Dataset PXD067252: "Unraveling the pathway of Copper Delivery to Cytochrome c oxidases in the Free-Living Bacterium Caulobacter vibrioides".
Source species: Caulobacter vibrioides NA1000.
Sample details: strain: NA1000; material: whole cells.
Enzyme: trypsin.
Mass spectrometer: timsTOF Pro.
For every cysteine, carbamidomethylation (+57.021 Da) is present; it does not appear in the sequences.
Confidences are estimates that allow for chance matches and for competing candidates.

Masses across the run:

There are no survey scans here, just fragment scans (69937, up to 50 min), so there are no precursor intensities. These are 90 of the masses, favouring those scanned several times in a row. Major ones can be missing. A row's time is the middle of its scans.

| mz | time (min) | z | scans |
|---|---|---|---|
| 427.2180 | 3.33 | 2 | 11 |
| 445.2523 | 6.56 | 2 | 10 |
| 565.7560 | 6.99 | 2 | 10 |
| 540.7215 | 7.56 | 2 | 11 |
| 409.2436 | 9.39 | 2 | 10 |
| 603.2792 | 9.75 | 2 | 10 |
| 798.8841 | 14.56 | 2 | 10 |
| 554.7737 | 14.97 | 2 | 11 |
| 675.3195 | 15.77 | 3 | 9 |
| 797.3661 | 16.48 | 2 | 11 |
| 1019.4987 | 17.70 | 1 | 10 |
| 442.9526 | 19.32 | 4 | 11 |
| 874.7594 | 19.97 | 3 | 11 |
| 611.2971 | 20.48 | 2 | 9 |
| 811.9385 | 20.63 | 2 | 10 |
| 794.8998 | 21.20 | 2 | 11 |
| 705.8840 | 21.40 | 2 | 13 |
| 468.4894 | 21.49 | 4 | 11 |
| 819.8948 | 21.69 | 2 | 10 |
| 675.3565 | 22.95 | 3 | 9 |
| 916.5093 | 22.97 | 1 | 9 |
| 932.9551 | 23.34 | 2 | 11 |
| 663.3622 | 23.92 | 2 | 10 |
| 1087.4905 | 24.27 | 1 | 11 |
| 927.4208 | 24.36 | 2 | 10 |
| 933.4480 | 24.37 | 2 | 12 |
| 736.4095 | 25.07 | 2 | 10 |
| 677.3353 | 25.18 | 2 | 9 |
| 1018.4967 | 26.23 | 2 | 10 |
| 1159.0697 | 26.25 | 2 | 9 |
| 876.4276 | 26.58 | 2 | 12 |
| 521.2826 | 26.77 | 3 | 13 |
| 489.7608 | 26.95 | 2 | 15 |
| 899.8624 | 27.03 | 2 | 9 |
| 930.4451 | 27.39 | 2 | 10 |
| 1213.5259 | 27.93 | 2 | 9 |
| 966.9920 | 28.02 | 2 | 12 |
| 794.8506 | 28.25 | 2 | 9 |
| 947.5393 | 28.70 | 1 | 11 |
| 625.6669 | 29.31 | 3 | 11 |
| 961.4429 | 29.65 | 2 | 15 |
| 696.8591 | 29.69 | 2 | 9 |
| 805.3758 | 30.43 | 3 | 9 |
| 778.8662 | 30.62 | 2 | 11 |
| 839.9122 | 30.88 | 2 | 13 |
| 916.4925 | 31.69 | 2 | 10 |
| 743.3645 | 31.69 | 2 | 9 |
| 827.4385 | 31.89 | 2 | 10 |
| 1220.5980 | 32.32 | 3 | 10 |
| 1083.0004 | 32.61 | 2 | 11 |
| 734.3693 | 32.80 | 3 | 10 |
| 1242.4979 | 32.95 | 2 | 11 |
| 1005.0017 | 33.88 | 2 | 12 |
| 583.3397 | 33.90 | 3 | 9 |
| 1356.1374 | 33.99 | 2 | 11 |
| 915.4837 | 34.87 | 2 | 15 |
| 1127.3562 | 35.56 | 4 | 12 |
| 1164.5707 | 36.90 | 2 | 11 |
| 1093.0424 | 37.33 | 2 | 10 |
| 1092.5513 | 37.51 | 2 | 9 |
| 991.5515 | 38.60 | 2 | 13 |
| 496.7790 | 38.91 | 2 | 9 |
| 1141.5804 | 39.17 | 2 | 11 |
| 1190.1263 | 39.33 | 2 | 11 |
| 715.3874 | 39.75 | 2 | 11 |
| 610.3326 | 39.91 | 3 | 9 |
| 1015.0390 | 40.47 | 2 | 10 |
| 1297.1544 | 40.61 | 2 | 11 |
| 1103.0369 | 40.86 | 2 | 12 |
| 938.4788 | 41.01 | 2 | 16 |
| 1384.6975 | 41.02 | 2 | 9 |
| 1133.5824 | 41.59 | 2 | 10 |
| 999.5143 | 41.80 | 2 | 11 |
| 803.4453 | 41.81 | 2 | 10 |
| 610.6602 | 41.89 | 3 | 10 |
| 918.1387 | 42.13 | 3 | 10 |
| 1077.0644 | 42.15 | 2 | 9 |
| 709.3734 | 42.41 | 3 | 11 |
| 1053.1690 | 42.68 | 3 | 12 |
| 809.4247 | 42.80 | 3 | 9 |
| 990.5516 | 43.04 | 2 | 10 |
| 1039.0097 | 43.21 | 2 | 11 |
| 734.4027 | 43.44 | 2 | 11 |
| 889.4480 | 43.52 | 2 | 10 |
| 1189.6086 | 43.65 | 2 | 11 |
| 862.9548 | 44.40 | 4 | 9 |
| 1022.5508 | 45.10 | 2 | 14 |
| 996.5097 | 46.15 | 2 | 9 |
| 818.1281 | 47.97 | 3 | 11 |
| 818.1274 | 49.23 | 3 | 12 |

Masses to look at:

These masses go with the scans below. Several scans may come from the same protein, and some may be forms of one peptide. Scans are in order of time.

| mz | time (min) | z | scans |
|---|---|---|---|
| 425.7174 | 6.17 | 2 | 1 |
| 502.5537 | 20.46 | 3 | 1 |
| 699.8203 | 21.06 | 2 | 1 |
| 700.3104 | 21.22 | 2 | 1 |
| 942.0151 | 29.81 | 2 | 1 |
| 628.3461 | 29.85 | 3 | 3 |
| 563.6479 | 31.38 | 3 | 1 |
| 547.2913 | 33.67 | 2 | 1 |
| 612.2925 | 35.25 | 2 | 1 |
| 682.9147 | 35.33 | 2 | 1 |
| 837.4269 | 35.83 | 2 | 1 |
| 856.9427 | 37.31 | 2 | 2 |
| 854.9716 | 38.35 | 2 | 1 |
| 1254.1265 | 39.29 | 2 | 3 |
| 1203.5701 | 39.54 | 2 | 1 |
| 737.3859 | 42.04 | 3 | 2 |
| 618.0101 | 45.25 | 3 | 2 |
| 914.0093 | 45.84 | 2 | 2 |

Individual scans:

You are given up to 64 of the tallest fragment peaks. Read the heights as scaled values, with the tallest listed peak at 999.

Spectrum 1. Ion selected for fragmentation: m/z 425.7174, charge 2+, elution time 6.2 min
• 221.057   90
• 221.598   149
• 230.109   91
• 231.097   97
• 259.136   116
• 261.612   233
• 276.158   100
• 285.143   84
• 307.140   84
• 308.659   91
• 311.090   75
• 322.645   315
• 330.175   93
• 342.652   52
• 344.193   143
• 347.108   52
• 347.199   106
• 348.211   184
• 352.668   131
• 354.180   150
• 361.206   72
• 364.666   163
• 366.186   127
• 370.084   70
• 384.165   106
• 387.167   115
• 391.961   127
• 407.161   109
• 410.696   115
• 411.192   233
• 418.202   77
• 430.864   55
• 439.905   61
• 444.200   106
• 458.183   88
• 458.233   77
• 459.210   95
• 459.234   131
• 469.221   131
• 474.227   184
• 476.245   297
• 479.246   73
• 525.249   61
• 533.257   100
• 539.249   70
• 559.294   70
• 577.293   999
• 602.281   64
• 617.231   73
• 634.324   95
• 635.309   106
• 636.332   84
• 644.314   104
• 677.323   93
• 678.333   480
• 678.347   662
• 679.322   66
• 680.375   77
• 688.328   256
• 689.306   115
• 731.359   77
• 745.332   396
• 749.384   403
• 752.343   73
Possible sequences:
1) TATTEATR, 99%
Source protein: Alpha-ketoglutarate permease (CCNA_01071, A0A0H3C6F0)
Peaks accounted for:
• 221.057   90 <?>
• 221.598   149 <?>
• 230.109   91 <?>
• 231.097   97 <?>
• 259.136   116 <y2-NH3>
• 261.612   233 <?>
• 276.158   100 <?>
• 285.143   84 <?>
• 307.140   84 <?>
• 308.659   91 <?>
• 311.090   75 <?>
• 322.645   315 <?>
• 330.175   93 <y3-NH3>
• 342.652   52 <?>
• 344.193   143 <?>
• 347.108   52 <?>
• 347.199   106 <y3>
• 348.211   184 <?>
• 352.668   131 <?>
• 354.180   150 <?>
• 361.206   72 <?>
• 364.666   163 <?>
• 366.186   127 <y7-H2O(2+)>
• 370.084   70 <?>
• 384.165   106 <?>
• 387.167   115 <?>
• 391.961   127 <?>
• 407.161   109 <?>
• 410.696   115 <?>
• 411.192   233 <?>
• 418.202   77 <?>
• 430.864   55 <?>
• 439.905   61 <?>
• 444.200   106 <?>
• 458.183   88 <?>
• 458.233   77 <y4-H2O>
• 459.210   95 <?>
• 459.234   131 <?>
• 469.221   131 <?>
• 474.227   184 <?>
• 476.245   297 <y4>
• 479.246   73 <?>
• 525.249   61 <?>
• 533.257   100 <?>
• 539.249   70 <?>
• 559.294   70 <y5-H2O>
• 577.293   999 <y5>
• 602.281   64 <?>
• 617.231   73 <?>
• 634.324   95 <?>
• 635.309   106 <?>
• 636.332   84 <?>
• 644.314   104 <?>
• 677.323   93 <?>
• 678.333   480 <?>
• 678.347   662 <y6>
• 679.322   66 <?>
• 680.375   77 <?>
• 688.328   256 <?>
• 689.306   115 <?>
• 731.359   77 <y7-H2O>
• 745.332   396 <?>
• 749.384   403 <y7>
• 752.343   73 <?>

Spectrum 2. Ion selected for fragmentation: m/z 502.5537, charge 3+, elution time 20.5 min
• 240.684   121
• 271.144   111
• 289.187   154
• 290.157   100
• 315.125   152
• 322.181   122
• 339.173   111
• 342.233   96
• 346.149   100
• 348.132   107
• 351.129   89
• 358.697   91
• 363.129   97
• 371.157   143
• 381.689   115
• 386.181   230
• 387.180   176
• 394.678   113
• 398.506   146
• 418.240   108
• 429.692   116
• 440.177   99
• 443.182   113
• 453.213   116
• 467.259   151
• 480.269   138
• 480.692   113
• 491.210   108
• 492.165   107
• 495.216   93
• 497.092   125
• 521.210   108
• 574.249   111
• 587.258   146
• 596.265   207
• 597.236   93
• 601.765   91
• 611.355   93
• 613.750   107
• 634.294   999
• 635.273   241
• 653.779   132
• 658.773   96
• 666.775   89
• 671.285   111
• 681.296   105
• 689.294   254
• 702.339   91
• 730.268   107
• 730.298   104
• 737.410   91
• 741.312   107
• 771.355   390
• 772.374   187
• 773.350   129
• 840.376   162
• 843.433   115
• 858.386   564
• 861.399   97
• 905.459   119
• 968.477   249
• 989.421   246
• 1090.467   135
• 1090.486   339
Possible sequences:
1) GAADTTMSHGESWR, 99%
Source protein: AlphaE superfamily protein (CCNA_01673, A0A0H3C9Z8)
Peaks accounted for:
• 240.684   121 <?>
• 271.144   111 <?>
• 289.187   154 <?>
• 290.157   100 <?>
• 315.125   152 <b4>
• 322.181   122 <?>
• 339.173   111 <?>
• 342.233   96 <?>
• 346.149   100 <?>
• 348.132   107 <?>
• 351.129   89 <?>
• 358.697   91 <?>
• 363.129   97 <?>
• 371.157   143 <?>
• 381.689   115 <?>
• 386.181   230 <y6(2+)>
• 387.180   176 <?>
• 394.678   113 <?>
• 398.506   146 <?>
• 418.240   108 <?>
• 429.692   116 <y7(2+)>
• 440.177   99 <?>
• 443.182   113 <?>
• 453.213   116 <?>
• 467.259   151 <?>
• 480.269   138 <?>
• 480.692   113 <?>
• 491.210   108 <?>
• 492.165   107 <?>
• 495.216   93 <y8(2+)>
• 497.092   125 <?>
• 521.210   108 <?>
• 574.249   111 <?>
• 587.258   146 <y10-H2O(2+)>
• 596.265   207 <y10(2+)>
• 597.236   93 <?>
• 601.765   91 <?>
• 611.355   93 <?>
• 613.750   107 <?>
• 634.294   999 <y5>
• 635.273   241 <?>
• 653.779   132 <y11(2+)>
• 658.773   96 <?>
• 666.775   89 <?>
• 671.285   111 <?>
• 681.296   105 <?>
• 689.294   254 <y12(2+)>
• 702.339   91 <?>
• 730.268   107 <?>
• 730.298   104 <?>
• 737.410   91 <?>
• 741.312   107 <?>
• 771.355   390 <y6>
• 772.374   187 <?>
• 773.350   129 <?>
• 840.376   162 <y7-H2O>
• 843.433   115 <?>
• 858.386   564 <y7>
• 861.399   97 <?>
• 905.459   119 <?>
• 968.477   249 <?>
• 989.421   246 <y8>
• 1090.467   135 <y9>
• 1090.486   339 <?>

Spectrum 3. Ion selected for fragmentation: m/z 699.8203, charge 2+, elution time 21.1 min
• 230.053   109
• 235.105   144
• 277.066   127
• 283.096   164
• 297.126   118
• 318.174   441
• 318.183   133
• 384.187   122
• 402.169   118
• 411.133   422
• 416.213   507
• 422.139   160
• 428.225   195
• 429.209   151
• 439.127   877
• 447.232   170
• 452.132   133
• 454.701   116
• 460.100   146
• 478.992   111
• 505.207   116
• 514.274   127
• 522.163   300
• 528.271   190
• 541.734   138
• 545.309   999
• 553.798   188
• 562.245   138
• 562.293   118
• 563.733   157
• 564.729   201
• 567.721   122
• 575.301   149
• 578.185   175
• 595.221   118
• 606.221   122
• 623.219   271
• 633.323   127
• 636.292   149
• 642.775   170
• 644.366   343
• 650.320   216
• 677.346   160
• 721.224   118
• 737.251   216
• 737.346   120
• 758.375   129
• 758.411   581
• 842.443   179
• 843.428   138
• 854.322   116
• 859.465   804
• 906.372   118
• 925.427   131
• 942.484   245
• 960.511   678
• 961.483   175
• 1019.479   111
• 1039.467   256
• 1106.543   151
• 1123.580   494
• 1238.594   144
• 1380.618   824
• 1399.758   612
Possible sequences:
1) CDYTTNVVQNGK, 99%
Source protein: DUF3617 domain-containing protein (CCNA_00698, A0A0H3C5D3)
Peaks accounted for:
• 230.053   109 <?>
• 235.105   144 <?>
• 277.066   127 <?>
• 283.096   164 <?>
• 297.126   118 <?>
• 318.174   441 <y3>
• 318.183   133 <?>
• 384.187   122 <?>
• 402.169   118 <?>
• 411.133   422 <a3>
• 416.213   507 <internal TTNV>
• 422.139   160 <?>
• 428.225   195 <y4-H2O>
• 429.209   151 <y4-NH3>
• 439.127   877 <b3>
• 447.232   170 <?>
• 452.132   133 <?>
• 454.701   116 <?>
• 460.100   146 <?>
• 478.992   111 <?>
• 505.207   116 <?>
• 514.274   127 <?>
• 522.163   300 <b4-H2O>
• 528.271   190 <y5-NH3>
• 541.734   138 <?>
• 545.309   999 <y5>
• 553.798   188 <?>
• 562.245   138 <?>
• 562.293   118 <y10(2+)>
• 563.733   157 <?>
• 564.729   201 <?>
• 567.721   122 <?>
• 575.301   149 <?>
• 578.185   175 <?>
• 595.221   118 <?>
• 606.221   122 <?>
• 623.219   271 <b5-H2O>
• 633.323   127 <?>
• 636.292   149 <?>
• 642.775   170 <?>
• 644.366   343 <y6>
• 650.320   216 <?>
• 677.346   160 <?>
• 721.224   118 <?>
• 737.251   216 <b6-H2O>
• 737.346   120 <?>
• 758.375   129 <?>
• 758.411   581 <y7>
• 842.443   179 <y8-NH3>
• 843.428   138 <?>
• 854.322   116 <b7>
• 859.465   804 <y8>
• 906.372   118 <?>
• 925.427   131 <?>
• 942.484   245 <y9-H2O>
• 960.511   678 <y9>
• 961.483   175 <?>
• 1019.479   111 <?>
• 1039.467   256 <?>
• 1106.543   151 <y10-NH3>
• 1123.580   494 <y10>
• 1238.594   144 <y11>
• 1380.618   824 <?>
• 1399.758   612 <?>

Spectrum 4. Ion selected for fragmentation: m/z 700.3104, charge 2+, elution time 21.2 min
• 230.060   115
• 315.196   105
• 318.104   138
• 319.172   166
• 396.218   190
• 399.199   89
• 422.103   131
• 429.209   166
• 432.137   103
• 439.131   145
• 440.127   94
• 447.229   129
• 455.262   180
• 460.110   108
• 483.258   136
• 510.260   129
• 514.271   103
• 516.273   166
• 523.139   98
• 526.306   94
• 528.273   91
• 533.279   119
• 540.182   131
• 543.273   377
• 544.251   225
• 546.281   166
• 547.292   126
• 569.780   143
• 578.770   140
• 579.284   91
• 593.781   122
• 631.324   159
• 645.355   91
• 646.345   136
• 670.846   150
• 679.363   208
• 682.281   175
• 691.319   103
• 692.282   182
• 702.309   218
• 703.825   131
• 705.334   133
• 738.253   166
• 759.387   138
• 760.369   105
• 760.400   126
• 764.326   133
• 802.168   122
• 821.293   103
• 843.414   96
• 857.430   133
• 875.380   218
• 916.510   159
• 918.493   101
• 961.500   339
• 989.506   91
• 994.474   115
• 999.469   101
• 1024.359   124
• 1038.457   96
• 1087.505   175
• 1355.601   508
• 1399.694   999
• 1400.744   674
Compared with scan 3, the neutral mass is about 0.98 Da heavier. Recurring here: that scan's b3. Moved by the same mass: scan 3's y5 to 546.281, y6 to 645.355, y7 to 759.387, y9 to 961.500.
Possible sequences:
1) CDYTTNVVQN[Deamidated]GK, 65%
2) CDYTTNVVQ[Deamidated]NGK, 15%
3) other, 20%
Source protein: DUF3617 domain-containing protein (CCNA_00698, A0A0H3C5D3)
Peaks accounted for under the best match:
• 230.060   115 <?>
• 315.196   105 <?>
• 318.104   138 <?>
• 319.172   166 <?>
• 396.218   190 <?>
• 399.199   89 <?>
• 422.103   131 <?>
• 429.209   166 <y4-H2O>
• 432.137   103 <?>
• 439.131   145 <b3>
• 440.127   94 <?>
• 447.229   129 <?>
• 455.262   180 <?>
• 460.110   108 <?>
• 483.258   136 <?>
• 510.260   129 <?>
• 514.271   103 <?>
• 516.273   166 <?>
• 523.139   98 <?>
• 526.306   94 <?>
• 528.273   91 <?>
• 533.279   119 <?>
• 540.182   131 <b4>
• 543.273   377 <?>
• 544.251   225 <?>
• 546.281   166 <y5>
• 547.292   126 <?>
• 569.780   143 <?>
• 578.770   140 <?>
• 579.284   91 <?>
• 593.781   122 <?>
• 631.324   159 <?>
• 645.355   91 <y6>
• 646.345   136 <?>
• 670.846   150 <?>
• 679.363   208 <?>
• 682.281   175 <?>
• 691.319   103 <p-H2O(2+)>
• 692.282   182 <?>
• 702.309   218 <?>
• 703.825   131 <?>
• 705.334   133 <?>
• 738.253   166 <b6-NH3>
• 759.387   138 <y7>
• 760.369   105 <?>
• 760.400   126 <?>
• 764.326   133 <?>
• 802.168   122 <?>
• 821.293   103 <?>
• 843.414   96 <y8-NH3>
• 857.430   133 <?>
• 875.380   218 <?>
• 916.510   159 <?>
• 918.493   101 <?>
• 961.500   339 <y9>
• 989.506   91 <?>
• 994.474   115 <?>
• 999.469   101 <?>
• 1024.359   124 <?>
• 1038.457   96 <?>
• 1087.505   175 <?>
• 1355.601   508 <?>
• 1399.694   999 <?>
• 1400.744   674 <?>

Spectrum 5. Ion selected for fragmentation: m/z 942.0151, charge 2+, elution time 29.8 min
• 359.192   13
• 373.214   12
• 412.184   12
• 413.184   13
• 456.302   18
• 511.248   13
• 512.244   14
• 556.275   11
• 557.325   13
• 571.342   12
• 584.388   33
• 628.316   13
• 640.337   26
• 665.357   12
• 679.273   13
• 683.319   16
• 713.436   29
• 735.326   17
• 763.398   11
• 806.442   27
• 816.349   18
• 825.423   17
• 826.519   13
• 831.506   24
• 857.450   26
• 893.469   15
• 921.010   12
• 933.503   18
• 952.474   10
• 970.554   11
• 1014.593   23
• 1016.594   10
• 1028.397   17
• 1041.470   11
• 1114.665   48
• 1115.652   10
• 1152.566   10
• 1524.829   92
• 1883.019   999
Possible sequences:
1) VATSPEGQVTSIEKPLAR, 90%
Source protein: Uncharacterized protein (CCNA_00478, A0A0H3C6Y3)
Peaks accounted for:
• 359.192   13 <b4>
• 373.214   12 <?>
• 412.184   12 <?>
• 413.184   13 <?>
• 456.302   18 <y4>
• 511.248   13 <?>
• 512.244   14 <?>
• 556.275   11 <?>
• 557.325   13 <y10(2+)>
• 571.342   12 <?>
• 584.388   33 <y5>
• 628.316   13 <?>
• 640.337   26 <?>
• 665.357   12 <?>
• 679.273   13 <?>
• 683.319   16 <?>
• 713.436   29 <y6>
• 735.326   17 <?>
• 763.398   11 <?>
• 806.442   27 <y15(2+)>
• 816.349   18 <?>
• 825.423   17 <?>
• 826.519   13 <y7>
• 831.506   24 <?>
• 857.450   26 <?>
• 893.469   15 <?>
• 921.010   12 <?>
• 933.503   18 <p-NH3(2+)>
• 952.474   10 <b10-H2O>
• 970.554   11 <?>
• 1014.593   23 <y9>
• 1016.594   10 <?>
• 1028.397   17 <?>
• 1041.470   11 <?>
• 1114.665   48 <?>
• 1115.652   10 <?>
• 1152.566   10 <?>
• 1524.829   92 <y14>
• 1883.019   999 <p>

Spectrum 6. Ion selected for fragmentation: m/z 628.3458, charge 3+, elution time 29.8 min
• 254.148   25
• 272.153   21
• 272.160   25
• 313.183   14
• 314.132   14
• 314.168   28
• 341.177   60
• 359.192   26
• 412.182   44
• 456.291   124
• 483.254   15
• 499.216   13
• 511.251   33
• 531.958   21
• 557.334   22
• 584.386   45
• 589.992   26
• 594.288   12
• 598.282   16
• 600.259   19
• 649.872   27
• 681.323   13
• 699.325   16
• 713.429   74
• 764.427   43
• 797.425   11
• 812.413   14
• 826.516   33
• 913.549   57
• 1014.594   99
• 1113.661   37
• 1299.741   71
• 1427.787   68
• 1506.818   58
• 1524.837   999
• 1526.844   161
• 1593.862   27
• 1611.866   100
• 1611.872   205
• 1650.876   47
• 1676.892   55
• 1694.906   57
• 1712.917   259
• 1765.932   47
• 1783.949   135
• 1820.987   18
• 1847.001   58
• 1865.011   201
The same neutral mass as scan 5, at another charge and at about the same time. The peaks in common include that scan's b4, y4, y5, y6, y7, y9, y10(2+) and y14.
Possible sequences:
1) VATSPEGQVTSIEKPLAR, 99%
Source protein: Uncharacterized protein (CCNA_00478, A0A0H3C6Y3)
Peaks accounted for:
• 254.148   25 <b3-H2O>
• 272.153   21 <?>
• 272.160   25 <b3>
• 313.183   14 <?>
• 314.132   14 <internal SPE>
• 314.168   28 <?>
• 341.177   60 <?>
• 359.192   26 <b4>
• 412.182   44 <internal PEGQ>
• 456.291   124 <y4>
• 483.254   15 <?>
• 499.216   13 <?>
• 511.251   33 <internal PEGQV>
• 531.958   21 <?>
• 557.334   22 <y10(2+)>
• 584.386   45 <y5>
• 589.992   26 <?>
• 594.288   12 <?>
• 598.282   16 <?>
• 600.259   19 <?>
• 649.872   27 <y12(2+)>
• 681.323   13 <?>
• 699.325   16 <?>
• 713.429   74 <y6>
• 764.427   43 <?>
• 797.425   11 <y15-H2O(2+)>
• 812.413   14 <?>
• 826.516   33 <y7>
• 913.549   57 <y8>
• 1014.594   99 <y9>
• 1113.661   37 <y10>
• 1299.741   71 <?>
• 1427.787   68 <y13>
• 1506.818   58 <y14-H2O>
• 1524.837   999 <y14>
• 1526.844   161 <?>
• 1593.862   27 <y15-H2O>
• 1611.866   100 <?>
• 1611.872   205 <y15>
• 1650.876   47 <?>
• 1676.892   55 <?>
• 1694.906   57 <y16-H2O>
• 1712.917   259 <y16>
• 1765.932   47 <y17-H2O>
• 1783.949   135 <y17>
• 1820.987   18 <?>
• 1847.001   58 <?>
• 1865.011   201 <?>

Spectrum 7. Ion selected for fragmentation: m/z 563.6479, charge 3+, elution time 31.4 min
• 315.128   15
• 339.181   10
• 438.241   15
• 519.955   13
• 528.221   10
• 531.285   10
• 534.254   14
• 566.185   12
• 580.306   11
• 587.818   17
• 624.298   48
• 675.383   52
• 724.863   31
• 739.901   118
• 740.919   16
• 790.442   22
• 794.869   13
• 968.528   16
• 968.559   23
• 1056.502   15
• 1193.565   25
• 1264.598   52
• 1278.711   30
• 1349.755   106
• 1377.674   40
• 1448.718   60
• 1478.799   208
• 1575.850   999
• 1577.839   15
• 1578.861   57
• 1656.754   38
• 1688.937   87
Possible sequences: unassigned
Part of the spectrum fits: NEAIAHFDGIGEQYK, 3+, precursor 564.61. Ions: 315.128 is b3, 624.298 is y5, 1056.502 is y9, 1193.565 is y10, 1264.598 is y11, 1377.674 is y12, 1448.718 is y13

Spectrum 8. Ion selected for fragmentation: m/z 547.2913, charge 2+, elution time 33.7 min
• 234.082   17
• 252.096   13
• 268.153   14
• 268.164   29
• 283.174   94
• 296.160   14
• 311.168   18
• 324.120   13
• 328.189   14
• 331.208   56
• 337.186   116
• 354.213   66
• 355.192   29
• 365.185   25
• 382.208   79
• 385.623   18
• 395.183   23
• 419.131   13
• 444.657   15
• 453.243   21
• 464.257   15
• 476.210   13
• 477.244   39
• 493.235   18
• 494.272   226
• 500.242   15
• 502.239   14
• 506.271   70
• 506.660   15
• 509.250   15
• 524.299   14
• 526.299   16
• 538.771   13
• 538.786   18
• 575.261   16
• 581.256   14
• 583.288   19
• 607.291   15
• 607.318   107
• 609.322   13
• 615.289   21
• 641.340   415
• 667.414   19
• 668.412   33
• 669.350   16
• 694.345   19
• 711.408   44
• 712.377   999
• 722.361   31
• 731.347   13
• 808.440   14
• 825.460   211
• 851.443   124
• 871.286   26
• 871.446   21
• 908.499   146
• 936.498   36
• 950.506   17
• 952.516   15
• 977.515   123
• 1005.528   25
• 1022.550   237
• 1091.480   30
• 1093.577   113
Possible sequences:
1) ANT[Dehydrated]IAFYGVR, 90%
Source protein: Type I secretion outer membrane protein RsaFa (rsaFa, A0A0H3C731)
Peaks accounted for:
• 234.082   17 <?>
• 252.096   13 <b3-NH3>
• 268.153   14 <?>
• 268.164   29 <internal T[Dehydrated]IA>
• 283.174   94 <?>
• 296.160   14 <?>
• 311.168   18 <internal NT[Dehydrated]I>
• 324.120   13 <?>
• 328.189   14 <?>
• 331.208   56 <y3>
• 337.186   116 <?>
• 354.213   66 <a4>
• 355.192   29 <?>
• 365.185   25 <b4-NH3>
• 382.208   79 <b4>
• 385.623   18 <?>
• 395.183   23 <?>
• 419.131   13 <?>
• 444.657   15 <?>
• 453.243   21 <b5>
• 464.257   15 <?>
• 476.210   13 <?>
• 477.244   39 <y4-NH3>
• 493.235   18 <?>
• 494.272   226 <y4>
• 500.242   15 <?>
• 502.239   14 <?>
• 506.271   70 <?>
• 506.660   15 <?>
• 509.250   15 <?>
• 524.299   14 <?>
• 526.299   16 <?>
• 538.771   13 <?>
• 538.786   18 <?>
• 575.261   16 <?>
• 581.256   14 <?>
• 583.288   19 <b6-NH3>
• 607.291   15 <?>
• 607.318   107 <?>
• 609.322   13 <?>
• 615.289   21 <?>
• 641.340   415 <y5>
• 667.414   19 <?>
• 668.412   33 <?>
• 669.350   16 <?>
• 694.345   19 <?>
• 711.408   44 <?>
• 712.377   999 <y6>
• 722.361   31 <?>
• 731.347   13 <?>
• 808.440   14 <y7-NH3>
• 825.460   211 <y7>
• 851.443   124 <?>
• 871.286   26 <?>
• 871.446   21 <?>
• 908.499   146 <y8>
• 936.498   36 <?>
• 950.506   17 <?>
• 952.516   15 <?>
• 977.515   123 <?>
• 1005.528   25 <?>
• 1022.550   237 <y9>
• 1091.480   30 <?>
• 1093.577   113 <p>

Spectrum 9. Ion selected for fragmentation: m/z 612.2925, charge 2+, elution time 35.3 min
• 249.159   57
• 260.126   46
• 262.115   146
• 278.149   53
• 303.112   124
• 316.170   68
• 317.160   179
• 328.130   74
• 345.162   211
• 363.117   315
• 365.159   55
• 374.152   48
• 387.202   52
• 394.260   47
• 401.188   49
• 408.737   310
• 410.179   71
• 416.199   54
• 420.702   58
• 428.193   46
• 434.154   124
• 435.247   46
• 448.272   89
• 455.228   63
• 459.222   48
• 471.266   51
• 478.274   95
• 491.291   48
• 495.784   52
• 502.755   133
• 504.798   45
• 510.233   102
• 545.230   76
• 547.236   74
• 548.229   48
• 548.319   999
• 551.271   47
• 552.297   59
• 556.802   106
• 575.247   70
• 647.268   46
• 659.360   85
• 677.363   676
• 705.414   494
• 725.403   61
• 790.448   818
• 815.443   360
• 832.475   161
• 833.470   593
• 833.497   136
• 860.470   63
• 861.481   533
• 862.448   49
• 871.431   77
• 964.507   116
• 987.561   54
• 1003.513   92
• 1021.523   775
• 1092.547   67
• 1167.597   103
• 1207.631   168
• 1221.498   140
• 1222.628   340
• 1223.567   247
Possible sequences:
1) MACALEPYLR, 90%
Source protein: AlphaE superfamily protein (CCNA_01673, A0A0H3C9Z8)
Peaks accounted for:
• 249.159   57 <?>
• 260.126   46 <?>
• 262.115   146 <?>
• 278.149   53 <?>
• 303.112   124 <internal ACA>
• 316.170   68 <?>
• 317.160   179 <?>
• 328.130   74 <?>
• 345.162   211 <internal CAL>
• 363.117   315 <b3>
• 365.159   55 <?>
• 374.152   48 <?>
• 387.202   52 <?>
• 394.260   47 <?>
• 401.188   49 <?>
• 408.737   310 <?>
• 410.179   71 <?>
• 416.199   54 <internal ACAL>
• 420.702   58 <?>
• 428.193   46 <?>
• 434.154   124 <b4>
• 435.247   46 <?>
• 448.272   89 <?>
• 455.228   63 <?>
• 459.222   48 <?>
• 471.266   51 <?>
• 478.274   95 <?>
• 491.291   48 <?>
• 495.784   52 <?>
• 502.755   133 <y8-NH3(2+)>
• 504.798   45 <?>
• 510.233   102 <?>
• 545.230   76 <?>
• 547.236   74 <b5>
• 548.229   48 <?>
• 548.319   999 <y4>
• 551.271   47 <?>
• 552.297   59 <?>
• 556.802   106 <?>
• 575.247   70 <?>
• 647.268   46 <?>
• 659.360   85 <y5-H2O>
• 677.363   676 <y5>
• 705.414   494 <?>
• 725.403   61 <?>
• 790.448   818 <y6>
• 815.443   360 <?>
• 832.475   161 <?>
• 833.470   593 <?>
• 833.497   136 <?>
• 860.470   63 <?>
• 861.481   533 <y7>
• 862.448   49 <?>
• 871.431   77 <?>
• 964.507   116 <?>
• 987.561   54 <?>
• 1003.513   92 <y8-H2O>
• 1021.523   775 <y8>
• 1092.547   67 <y9>
• 1167.597   103 <?>
• 1207.631   168 <?>
• 1221.498   140 <?>
• 1222.628   340 <?>
• 1223.567   247 <?>

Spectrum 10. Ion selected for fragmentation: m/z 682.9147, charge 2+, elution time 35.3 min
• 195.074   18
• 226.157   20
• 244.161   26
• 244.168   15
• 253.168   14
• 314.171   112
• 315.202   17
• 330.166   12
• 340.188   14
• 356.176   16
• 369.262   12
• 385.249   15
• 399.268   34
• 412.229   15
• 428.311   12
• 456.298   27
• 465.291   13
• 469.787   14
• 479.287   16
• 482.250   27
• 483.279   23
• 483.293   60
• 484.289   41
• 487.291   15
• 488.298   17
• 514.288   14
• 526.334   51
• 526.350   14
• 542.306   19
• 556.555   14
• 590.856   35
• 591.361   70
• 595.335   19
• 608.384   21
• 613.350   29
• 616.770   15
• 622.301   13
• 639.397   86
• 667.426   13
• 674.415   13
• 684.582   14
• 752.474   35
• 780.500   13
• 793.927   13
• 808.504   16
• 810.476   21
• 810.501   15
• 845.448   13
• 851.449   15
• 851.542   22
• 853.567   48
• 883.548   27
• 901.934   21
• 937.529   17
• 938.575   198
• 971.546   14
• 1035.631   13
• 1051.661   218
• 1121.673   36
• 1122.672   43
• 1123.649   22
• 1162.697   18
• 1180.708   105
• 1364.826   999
Possible sequences:
1) ALELSVLRPAAPK, 99%
Source protein: Alpha/beta hydrolase family protein (CCNA_00901, A0A0H3C6S1)
Peaks accounted for:
• 195.074   18 <?>
• 226.157   20 <y2-H2O>
• 244.161   26 <?>
• 244.168   15 <y2>
• 253.168   14 <?>
• 314.171   112 <b3>
• 315.202   17 <y3>
• 330.166   12 <internal ELS>
• 340.188   14 <?>
• 356.176   16 <?>
• 369.262   12 <internal VLR>
• 385.249   15 <?>
• 399.268   34 <?>
• 412.229   15 <?>
• 428.311   12 <?>
• 456.298   27 <?>
• 465.291   13 <?>
• 469.787   14 <y9(2+)>
• 479.287   16 <?>
• 482.250   27 <?>
• 483.279   23 <?>
• 483.293   60 <y5>
• 484.289   41 <?>
• 487.291   15 <?>
• 488.298   17 <?>
• 514.288   14 <b5>
• 526.334   51 <y10(2+)>
• 526.350   14 <?>
• 542.306   19 <?>
• 556.555   14 <?>
• 590.856   35 <y11(2+)>
• 591.361   70 <?>
• 595.335   19 <b6-H2O>
• 608.384   21 <?>
• 613.350   29 <b6>
• 616.770   15 <?>
• 622.301   13 <?>
• 639.397   86 <y6>
• 667.426   13 <?>
• 674.415   13 <p-NH3(2+)>
• 684.582   14 <?>
• 752.474   35 <y7>
• 780.500   13 <?>
• 793.927   13 <?>
• 808.504   16 <?>
• 810.476   21 <?>
• 810.501   15 <?>
• 845.448   13 <?>
• 851.449   15 <?>
• 851.542   22 <y8>
• 853.567   48 <?>
• 883.548   27 <?>
• 901.934   21 <?>
• 937.529   17 <?>
• 938.575   198 <y9>
• 971.546   14 <?>
• 1035.631   13 <?>
• 1051.661   218 <y10>
• 1121.673   36 <b11>
• 1122.672   43 <b11 iso1>
• 1123.649   22 <?>
• 1162.697   18 <y11-H2O>
• 1180.708   105 <y11>
• 1364.826   999 <p>

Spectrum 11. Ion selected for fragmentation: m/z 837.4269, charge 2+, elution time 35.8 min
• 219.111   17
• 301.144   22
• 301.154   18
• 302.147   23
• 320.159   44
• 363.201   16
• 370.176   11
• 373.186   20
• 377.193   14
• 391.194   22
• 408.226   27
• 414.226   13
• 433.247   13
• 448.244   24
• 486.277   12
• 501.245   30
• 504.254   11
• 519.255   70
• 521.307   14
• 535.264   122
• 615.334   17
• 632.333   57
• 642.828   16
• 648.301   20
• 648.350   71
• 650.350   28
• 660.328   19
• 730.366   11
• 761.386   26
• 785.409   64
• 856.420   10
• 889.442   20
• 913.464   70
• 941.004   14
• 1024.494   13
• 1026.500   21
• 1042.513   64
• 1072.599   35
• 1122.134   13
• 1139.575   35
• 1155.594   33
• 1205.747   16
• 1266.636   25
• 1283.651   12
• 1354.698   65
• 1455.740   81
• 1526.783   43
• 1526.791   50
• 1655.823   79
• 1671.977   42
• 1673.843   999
Possible sequences:
1) FATAQIEQHLSAMAR, 99%
Source protein: AlphaE superfamily protein (CCNA_01673, A0A0H3C9Z8)
Peaks accounted for:
• 219.111   17 <b2>
• 301.144   22 <?>
• 301.154   18 <?>
• 302.147   23 <b3-H2O>
• 320.159   44 <b3>
• 363.201   16 <a4>
• 370.176   11 <?>
• 373.186   20 <b4-H2O>
• 377.193   14 <y3>
• 391.194   22 <b4>
• 408.226   27 <?>
• 414.226   13 <?>
• 433.247   13 <?>
• 448.244   24 <?>
• 486.277   12 <?>
• 501.245   30 <b5-H2O>
• 504.254   11 <?>
• 519.255   70 <b5>
• 521.307   14 <?>
• 535.264   122 <y5>
• 615.334   17 <?>
• 632.333   57 <b6>
• 642.828   16 <?>
• 648.301   20 <?>
• 648.350   71 <y6>
• 650.350   28 <?>
• 660.328   19 <?>
• 730.366   11 <?>
• 761.386   26 <b7>
• 785.409   64 <y7>
• 856.420   10 <?>
• 889.442   20 <b8>
• 913.464   70 <y8>
• 941.004   14 <?>
• 1024.494   13 <y9-H2O>
• 1026.500   21 <b9>
• 1042.513   64 <y9>
• 1072.599   35 <?>
• 1122.134   13 <?>
• 1139.575   35 <b10>
• 1155.594   33 <y10>
• 1205.747   16 <?>
• 1266.636   25 <y11-NH3>
• 1283.651   12 <y11>
• 1354.698   65 <y12>
• 1455.740   81 <y13>
• 1526.783   43 <y14>
• 1526.791   50 <?>
• 1655.823   79 <?>
• 1671.977   42 <?>
• 1673.843   999 <p>

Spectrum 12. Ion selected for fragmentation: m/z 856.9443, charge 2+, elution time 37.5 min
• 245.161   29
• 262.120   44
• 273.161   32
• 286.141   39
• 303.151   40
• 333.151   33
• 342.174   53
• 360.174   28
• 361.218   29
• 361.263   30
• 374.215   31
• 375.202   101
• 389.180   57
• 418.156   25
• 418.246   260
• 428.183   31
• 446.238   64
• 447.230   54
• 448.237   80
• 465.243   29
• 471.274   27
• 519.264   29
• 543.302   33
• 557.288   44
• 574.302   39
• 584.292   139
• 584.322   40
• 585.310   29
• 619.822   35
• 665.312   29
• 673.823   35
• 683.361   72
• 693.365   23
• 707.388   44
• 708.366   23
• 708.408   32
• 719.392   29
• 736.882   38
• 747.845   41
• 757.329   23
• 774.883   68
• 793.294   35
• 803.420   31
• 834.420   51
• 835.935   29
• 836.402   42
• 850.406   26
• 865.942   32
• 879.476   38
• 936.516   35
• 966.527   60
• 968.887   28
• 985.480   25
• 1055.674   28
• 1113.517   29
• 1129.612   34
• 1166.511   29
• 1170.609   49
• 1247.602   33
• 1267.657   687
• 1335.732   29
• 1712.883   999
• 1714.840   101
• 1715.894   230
Possible sequences:
1) GLAGFPGFSPVVHGQSR, 99%
Source protein: NADH-ubiquinone oxidoreductase (CCNA_02993, A0A0H3CBZ3)
Peaks accounted for:
• 245.161   29 <?>
• 262.120   44 <?>
• 273.161   32 <?>
• 286.141   39 <?>
• 303.151   40 <?>
• 333.151   33 <?>
• 342.174   53 <?>
• 360.174   28 <?>
• 361.218   29 <?>
• 361.263   30 <?>
• 374.215   31 <?>
• 375.202   101 <?>
• 389.180   57 <?>
• 418.156   25 <?>
• 418.246   260 <a5>
• 428.183   31 <?>
• 446.238   64 <b5>
• 447.230   54 <y4>
• 448.237   80 <?>
• 465.243   29 <?>
• 471.274   27 <?>
• 519.264   29 <?>
• 543.302   33 <b6>
• 557.288   44 <y10(2+)>
• 574.302   39 <?>
• 584.292   139 <y5>
• 584.322   40 <?>
• 585.310   29 <?>
• 619.822   35 <?>
• 665.312   29 <?>
• 673.823   35 <?>
• 683.361   72 <y6>
• 693.365   23 <?>
• 707.388   44 <?>
• 708.366   23 <?>
• 708.408   32 <?>
• 719.392   29 <?>
• 736.882   38 <?>
• 747.845   41 <?>
• 757.329   23 <?>
• 774.883   68 <?>
• 793.294   35 <?>
• 803.420   31 <?>
• 834.420   51 <b9>
• 835.935   29 <?>
• 836.402   42 <?>
• 850.406   26 <?>
• 865.942   32 <?>
• 879.476   38 <y8>
• 936.516   35 <?>
• 966.527   60 <y9>
• 968.887   28 <?>
• 985.480   25 <?>
• 1055.674   28 <?>
• 1113.517   29 <?>
• 1129.612   34 <b12>
• 1166.511   29 <?>
• 1170.609   49 <y11>
• 1247.602   33 <?>
• 1267.657   687 <y12>
• 1335.732   29 <?>
• 1712.883   999 <p>
• 1714.840   101 <?>
• 1715.894   230 <?>

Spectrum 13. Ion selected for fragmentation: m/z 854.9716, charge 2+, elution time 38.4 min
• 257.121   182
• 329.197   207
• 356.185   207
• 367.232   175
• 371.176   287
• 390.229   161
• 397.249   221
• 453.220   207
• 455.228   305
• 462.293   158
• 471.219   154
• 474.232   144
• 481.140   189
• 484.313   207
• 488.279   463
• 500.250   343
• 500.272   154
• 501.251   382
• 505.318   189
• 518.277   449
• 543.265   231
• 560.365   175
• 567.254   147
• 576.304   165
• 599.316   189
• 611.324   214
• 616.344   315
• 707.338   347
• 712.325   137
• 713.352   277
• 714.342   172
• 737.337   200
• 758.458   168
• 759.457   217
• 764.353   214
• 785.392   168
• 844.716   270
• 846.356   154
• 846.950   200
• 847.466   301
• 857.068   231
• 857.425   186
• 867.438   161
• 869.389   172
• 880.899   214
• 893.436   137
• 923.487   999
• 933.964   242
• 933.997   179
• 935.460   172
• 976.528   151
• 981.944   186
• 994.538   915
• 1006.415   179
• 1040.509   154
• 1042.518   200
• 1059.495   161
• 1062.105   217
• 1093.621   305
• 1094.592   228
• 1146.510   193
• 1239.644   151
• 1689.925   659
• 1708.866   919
Possible sequences:
1) QAGFLVVAPLHVDSQK, 90%
Source protein: Alpha/beta hydrolase family protein (CCNA_00901, A0A0H3C6S1)
Peaks accounted for:
• 257.121   182 <b3>
• 329.197   207 <?>
• 356.185   207 <?>
• 367.232   175 <internal VVAP>
• 371.176   287 <?>
• 390.229   161 <?>
• 397.249   221 <?>
• 453.220   207 <?>
• 455.228   305 <?>
• 462.293   158 <?>
• 471.219   154 <?>
• 474.232   144 <?>
• 481.140   189 <?>
• 484.313   207 <?>
• 488.279   463 <?>
• 500.250   343 <b5-NH3>
• 500.272   154 <?>
• 501.251   382 <?>
• 505.318   189 <?>
• 518.277   449 <?>
• 543.265   231 <?>
• 560.365   175 <?>
• 567.254   147 <?>
• 576.304   165 <y5>
• 599.316   189 <b6-NH3>
• 611.324   214 <?>
• 616.344   315 <b6>
• 707.338   347 <?>
• 712.325   137 <?>
• 713.352   277 <y6>
• 714.342   172 <?>
• 737.337   200 <?>
• 758.458   168 <?>
• 759.457   217 <?>
• 764.353   214 <?>
• 785.392   168 <?>
• 844.716   270 <?>
• 846.356   154 <?>
• 846.950   200 <?>
• 847.466   301 <?>
• 857.068   231 <?>
• 857.425   186 <?>
• 867.438   161 <?>
• 869.389   172 <?>
• 880.899   214 <?>
• 893.436   137 <?>
• 923.487   999 <y8>
• 933.964   242 <?>
• 933.997   179 <?>
• 935.460   172 <?>
• 976.528   151 <y9-H2O>
• 981.944   186 <?>
• 994.538   915 <y9>
• 1006.415   179 <?>
• 1040.509   154 <?>
• 1042.518   200 <?>
• 1059.495   161 <?>
• 1062.105   217 <?>
• 1093.621   305 <y10>
• 1094.592   228 <?>
• 1146.510   193 <?>
• 1239.644   151 <?>
• 1689.925   659 <?>
• 1708.866   919 <?>

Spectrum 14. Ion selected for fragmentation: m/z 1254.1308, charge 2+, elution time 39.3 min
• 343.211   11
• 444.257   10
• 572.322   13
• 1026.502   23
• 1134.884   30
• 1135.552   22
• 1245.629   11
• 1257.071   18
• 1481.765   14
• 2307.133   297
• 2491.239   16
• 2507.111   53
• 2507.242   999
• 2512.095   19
Possible sequences:
1) VTPPASMNDLPALTDDTPVQTAPR, 60%
2) other, 40%
Source protein: Type I secretion outer membrane protein RsaFa (rsaFa, A0A0H3C731), if the peptide is right
Peaks accounted for:
• 343.211   11 <y3>
• 444.257   10 <y4>
• 572.322   13 <y5>
• 1026.502   23 <b10>
• 1134.884   30 <?>
• 1135.552   22 <?>
• 1245.629   11 <p-NH3(2+)>
• 1257.071   18 <?>
• 1481.765   14 <y14>
• 2307.133   297 <y22>
• 2491.239   16 <?>
• 2507.111   53 <?>
• 2507.242   999 <p>
• 2512.095   19 <?>

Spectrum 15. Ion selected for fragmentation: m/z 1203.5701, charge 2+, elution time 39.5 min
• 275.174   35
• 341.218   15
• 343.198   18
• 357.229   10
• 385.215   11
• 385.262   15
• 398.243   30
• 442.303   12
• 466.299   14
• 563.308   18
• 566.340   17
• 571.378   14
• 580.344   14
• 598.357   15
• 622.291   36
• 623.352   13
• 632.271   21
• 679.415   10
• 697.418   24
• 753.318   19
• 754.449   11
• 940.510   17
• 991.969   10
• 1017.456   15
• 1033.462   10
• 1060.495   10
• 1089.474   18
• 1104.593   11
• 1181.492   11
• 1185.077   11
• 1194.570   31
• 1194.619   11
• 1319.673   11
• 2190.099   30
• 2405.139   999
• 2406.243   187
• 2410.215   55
Possible sequences:
1) VLQGLSVGGEYGASATYMSEMAGK, 90%
Source protein: Alpha-ketoglutarate permease (CCNA_01071, A0A0H3C6F0)
Peaks accounted for:
• 275.174   35 <y3>
• 341.218   15 <b3>
• 343.198   18 <?>
• 357.229   10 <?>
• 385.215   11 <?>
• 385.262   15 <?>
• 398.243   30 <b4>
• 442.303   12 <?>
• 466.299   14 <?>
• 563.308   18 <?>
• 566.340   17 <?>
• 571.378   14 <?>
• 580.344   14 <b6-H2O>
• 598.357   15 <b6>
• 622.291   36 <y6>
• 623.352   13 <?>
• 632.271   21 <?>
• 679.415   10 <b7-H2O>
• 697.418   24 <b7>
• 753.318   19 <y7>
• 754.449   11 <b8>
• 940.510   17 <b10>
• 991.969   10 <?>
• 1017.456   15 <y9>
• 1033.462   10 <y21(2+)>
• 1060.495   10 <?>
• 1089.474   18 <?>
• 1104.593   11 <?>
• 1181.492   11 <?>
• 1185.077   11 <?>
• 1194.570   31 <p-H2O(2+)>
• 1194.619   11 <?>
• 1319.673   11 <?>
• 2190.099   30 <?>
• 2405.139   999 <?>
• 2406.243   187 <?>
• 2410.215   55 <?>

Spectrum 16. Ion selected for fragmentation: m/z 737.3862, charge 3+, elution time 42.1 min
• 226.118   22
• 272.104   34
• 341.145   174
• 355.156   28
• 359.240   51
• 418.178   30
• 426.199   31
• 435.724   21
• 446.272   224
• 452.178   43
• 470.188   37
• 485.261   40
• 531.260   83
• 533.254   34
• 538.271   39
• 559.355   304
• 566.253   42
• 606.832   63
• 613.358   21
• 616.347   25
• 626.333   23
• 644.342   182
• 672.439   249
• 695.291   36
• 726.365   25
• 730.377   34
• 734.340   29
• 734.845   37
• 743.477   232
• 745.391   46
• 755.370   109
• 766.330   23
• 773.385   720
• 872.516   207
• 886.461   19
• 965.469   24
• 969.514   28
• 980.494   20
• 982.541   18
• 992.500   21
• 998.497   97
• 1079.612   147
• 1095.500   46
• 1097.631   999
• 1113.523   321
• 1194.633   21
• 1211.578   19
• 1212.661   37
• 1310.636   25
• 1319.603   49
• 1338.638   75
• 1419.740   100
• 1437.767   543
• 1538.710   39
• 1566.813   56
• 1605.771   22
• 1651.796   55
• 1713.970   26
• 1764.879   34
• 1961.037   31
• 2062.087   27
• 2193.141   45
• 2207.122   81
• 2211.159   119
Possible sequences:
1) CKELLEPQDPQEALLSALR, 99%
Source protein: Uncharacterized protein (CCNA_00478, A0A0H3C6Y3)
Peaks accounted for:
• 226.118   22 <internal PQ>
• 272.104   34 <b2-NH3>
• 341.145   174 <internal PQD>
• 355.156   28 <?>
• 359.240   51 <y3>
• 418.178   30 <b3>
• 426.199   31 <internal PQEA>
• 435.724   21 <b7(2+)>
• 446.272   224 <y4>
• 452.178   43 <?>
• 470.188   37 <internal EPQD>
• 485.261   40 <internal ELLE>
• 531.260   83 <b4>
• 533.254   34 <?>
• 538.271   39 <?>
• 559.355   304 <y5>
• 566.253   42 <internal PQDPQ>
• 606.832   63 <y11(2+)>
• 613.358   21 <?>
• 616.347   25 <a5>
• 626.333   23 <b5-H2O>
• 644.342   182 <b5>
• 672.439   249 <y6>
• 695.291   36 <?>
• 726.365   25 <?>
• 730.377   34 <?>
• 734.340   29 <b12(2+)>
• 734.845   37 <b12(2+) iso1>
• 743.477   232 <y7>
• 745.391   46 <a6>
• 755.370   109 <b6-H2O>
• 766.330   23 <?>
• 773.385   720 <b6>
• 872.516   207 <y8>
• 886.461   19 <?>
• 965.469   24 <?>
• 969.514   28 <?>
• 980.494   20 <b8-H2O>
• 982.541   18 <?>
• 992.500   21 <?>
• 998.497   97 <b8>
• 1079.612   147 <y10-H2O>
• 1095.500   46 <?>
• 1097.631   999 <y10>
• 1113.523   321 <b9>
• 1194.633   21 <?>
• 1211.578   19 <?>
• 1212.661   37 <y11>
• 1310.636   25 <a11>
• 1319.603   49 <?>
• 1338.638   75 <b11>
• 1419.740   100 <?>
• 1437.767   543 <y13>
• 1538.710   39 <b13>
• 1566.813   56 <y14>
• 1605.771   22 <?>
• 1651.796   55 <b14>
• 1713.970   26 <?>
• 1764.879   34 <b15>
• 1961.037   31 <?>
• 2062.087   27 <?>
• 2193.141   45 <?>
• 2207.122   81 <?>
• 2211.159   119 <?>

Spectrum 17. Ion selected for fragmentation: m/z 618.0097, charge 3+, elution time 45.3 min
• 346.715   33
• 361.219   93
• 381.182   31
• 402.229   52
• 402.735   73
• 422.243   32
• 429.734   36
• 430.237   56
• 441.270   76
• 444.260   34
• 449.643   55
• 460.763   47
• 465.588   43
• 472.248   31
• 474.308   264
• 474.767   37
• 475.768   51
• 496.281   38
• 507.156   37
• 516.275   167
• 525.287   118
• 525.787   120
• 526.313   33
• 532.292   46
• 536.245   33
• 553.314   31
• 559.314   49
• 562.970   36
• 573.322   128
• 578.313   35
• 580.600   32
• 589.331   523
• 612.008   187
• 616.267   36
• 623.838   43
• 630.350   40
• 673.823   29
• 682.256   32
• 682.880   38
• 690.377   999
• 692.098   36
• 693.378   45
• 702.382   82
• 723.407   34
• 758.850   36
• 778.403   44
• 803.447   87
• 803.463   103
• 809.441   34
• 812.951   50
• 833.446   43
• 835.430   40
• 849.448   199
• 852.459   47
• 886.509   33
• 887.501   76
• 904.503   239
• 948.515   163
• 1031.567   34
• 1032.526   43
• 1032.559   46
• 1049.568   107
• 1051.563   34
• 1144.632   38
Possible sequences:
1) LDLVHAEAVTLTDLVSR, 99%
Source protein: NADH-ubiquinone oxidoreductase (CCNA_02993, A0A0H3CBZ3)
Peaks accounted for:
• 346.715   33 <?>
• 361.219   93 <y3>
• 381.182   31 <?>
• 402.229   52 <y7(2+)>
• 402.735   73 <?>
• 422.243   32 <?>
• 429.734   36 <?>
• 430.237   56 <?>
• 441.270   76 <b4>
• 444.260   34 <?>
• 449.643   55 <?>
• 460.763   47 <?>
• 465.588   43 <?>
• 472.248   31 <?>
• 474.308   264 <y4>
• 474.767   37 <b9(2+)>
• 475.768   51 <?>
• 496.281   38 <?>
• 507.156   37 <?>
• 516.275   167 <b10-H2O(2+)>
• 525.287   118 <b10(2+)>
• 525.787   120 <b10(2+) iso1>
• 526.313   33 <?>
• 532.292   46 <?>
• 536.245   33 <?>
• 553.314   31 <?>
• 559.314   49 <?>
• 562.970   36 <?>
• 573.322   128 <?>
• 578.313   35 <?>
• 580.600   32 <?>
• 589.331   523 <y5>
• 612.008   187 <p-H2O(3+)>
• 616.267   36 <?>
• 623.838   43 <?>
• 630.350   40 <?>
• 673.823   29 <?>
• 682.256   32 <?>
• 682.880   38 <?>
• 690.377   999 <y6>
• 692.098   36 <?>
• 693.378   45 <?>
• 702.382   82 <?>
• 723.407   34 <?>
• 758.850   36 <?>
• 778.403   44 <b7>
• 803.447   87 <y15-H2O(2+)>
• 803.463   103 <y7>
• 809.441   34 <?>
• 812.951   50 <?>
• 833.446   43 <?>
• 835.430   40 <?>
• 849.448   199 <b8>
• 852.459   47 <?>
• 886.509   33 <y8-H2O>
• 887.501   76 <?>
• 904.503   239 <y8>
• 948.515   163 <b9>
• 1031.567   34 <b10-H2O>
• 1032.526   43 <?>
• 1032.559   46 <?>
• 1049.568   107 <b10>
• 1051.563   34 <?>
• 1144.632   38 <b11-H2O>

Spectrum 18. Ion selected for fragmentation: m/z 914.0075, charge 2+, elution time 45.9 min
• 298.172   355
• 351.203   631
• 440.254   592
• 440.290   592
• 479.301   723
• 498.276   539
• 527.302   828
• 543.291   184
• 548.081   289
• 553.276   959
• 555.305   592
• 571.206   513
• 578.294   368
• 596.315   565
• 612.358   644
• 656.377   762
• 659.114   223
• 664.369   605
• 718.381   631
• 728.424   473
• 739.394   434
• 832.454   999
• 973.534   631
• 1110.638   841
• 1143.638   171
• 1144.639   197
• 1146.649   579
Possible sequences:
1) SIPAAMLAVAALATLEER, 90%
Source protein: NADH-ubiquinone oxidoreductase (CCNA_02993, A0A0H3CBZ3)
Peaks accounted for:
• 298.172   355 <b3>
• 351.203   631 <b4-H2O>
• 440.254   592 <b5>
• 440.290   592 <?>
• 479.301   723 <?>
• 498.276   539 <?>
• 527.302   828 <?>
• 543.291   184 <?>
• 548.081   289 <?>
• 553.276   959 <b6-H2O>
• 555.305   592 <?>
• 571.206   513 <?>
• 578.294   368 <?>
• 596.315   565 <?>
• 612.358   644 <?>
• 656.377   762 <?>
• 659.114   223 <?>
• 664.369   605 <?>
• 718.381   631 <y6>
• 728.424   473 <?>
• 739.394   434 <?>
• 832.454   999 <?>
• 973.534   631 <y9>
• 1110.638   841 <?>
• 1143.638   171 <y11>
• 1144.639   197 <y11 iso1>
• 1146.649   579 <?>

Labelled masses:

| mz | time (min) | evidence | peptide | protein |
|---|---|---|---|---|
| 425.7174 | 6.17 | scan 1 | TATTEATR | Alpha-ketoglutarate permease (A0A0H3C6F0) |
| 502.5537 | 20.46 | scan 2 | GAADTTMSHGESWR | AlphaE superfamily protein (A0A0H3C9Z8) |
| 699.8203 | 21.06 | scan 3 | CDYTTNVVQNGK | DUF3617 domain-containing protein (A0A0H3C5D3) |
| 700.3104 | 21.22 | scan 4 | CDYTTNVVQN[Deamidated]GK (site uncertain) | DUF3617 domain-containing protein (A0A0H3C5D3) |
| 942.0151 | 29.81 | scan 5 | VATSPEGQVTSIEKPLAR | Uncharacterized protein (A0A0H3C6Y3) |
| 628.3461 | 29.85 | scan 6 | VATSPEGQVTSIEKPLAR | Uncharacterized protein (A0A0H3C6Y3) |
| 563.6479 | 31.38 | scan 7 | unknown | - |
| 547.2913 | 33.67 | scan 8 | ANT[Dehydrated]IAFYGVR | rsaFa |
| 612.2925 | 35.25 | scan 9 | MACALEPYLR | AlphaE superfamily protein (A0A0H3C9Z8) |
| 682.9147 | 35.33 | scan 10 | ALELSVLRPAAPK | Alpha/beta hydrolase family protein (A0A0H3C6S1) |
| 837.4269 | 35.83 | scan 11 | FATAQIEQHLSAMAR | AlphaE superfamily protein (A0A0H3C9Z8) |
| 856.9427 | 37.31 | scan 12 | GLAGFPGFSPVVHGQSR | NADH-ubiquinone oxidoreductase (A0A0H3CBZ3) |
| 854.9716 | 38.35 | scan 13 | QAGFLVVAPLHVDSQK | Alpha/beta hydrolase family protein (A0A0H3C6S1) |
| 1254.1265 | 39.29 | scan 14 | VTPPASMNDLPALTDDTPVQTAPR (uncertain) | rsaFa, if the peptide is right |
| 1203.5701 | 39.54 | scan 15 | VLQGLSVGGEYGASATYMSEMAGK | Alpha-ketoglutarate permease (A0A0H3C6F0) |
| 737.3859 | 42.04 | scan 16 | CKELLEPQDPQEALLSALR | Uncharacterized protein (A0A0H3C6Y3) |
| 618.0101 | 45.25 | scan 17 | LDLVHAEAVTLTDLVSR | NADH-ubiquinone oxidoreductase (A0A0H3CBZ3) |
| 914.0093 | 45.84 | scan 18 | SIPAAMLAVAALATLEER | NADH-ubiquinone oxidoreductase (A0A0H3CBZ3) |

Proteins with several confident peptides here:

- Scans 1 and 15: 2 peptides of Alpha-ketoglutarate permease (CCNA_01071, A0A0H3C6F0). These scans cover residues 2-9 and 127-150 of its 477 residues.
- Scans 2, 9 and 11: 3 peptides of AlphaE superfamily protein (CCNA_01673, A0A0H3C9Z8). These scans cover residues 142-155, 198-207 and 234-248 of its 315 residues.
- Scans 5, 6 and 16: 2 peptides of Uncharacterized protein (CCNA_00478, A0A0H3C6Y3). These scans cover residues 40-58 and 148-165 of its 245 residues.
- Scans 10 and 13: 2 peptides of Alpha/beta hydrolase family protein (CCNA_00901, A0A0H3C6S1). These scans cover residues 40-52 and 77-92 of its 278 residues.
- Scans 12, 17 and 18: 3 peptides of NADH-ubiquinone oxidoreductase (CCNA_02993, A0A0H3CBZ3). These scans cover residues 163-179, 206-222 and 413-430 of its 430 residues.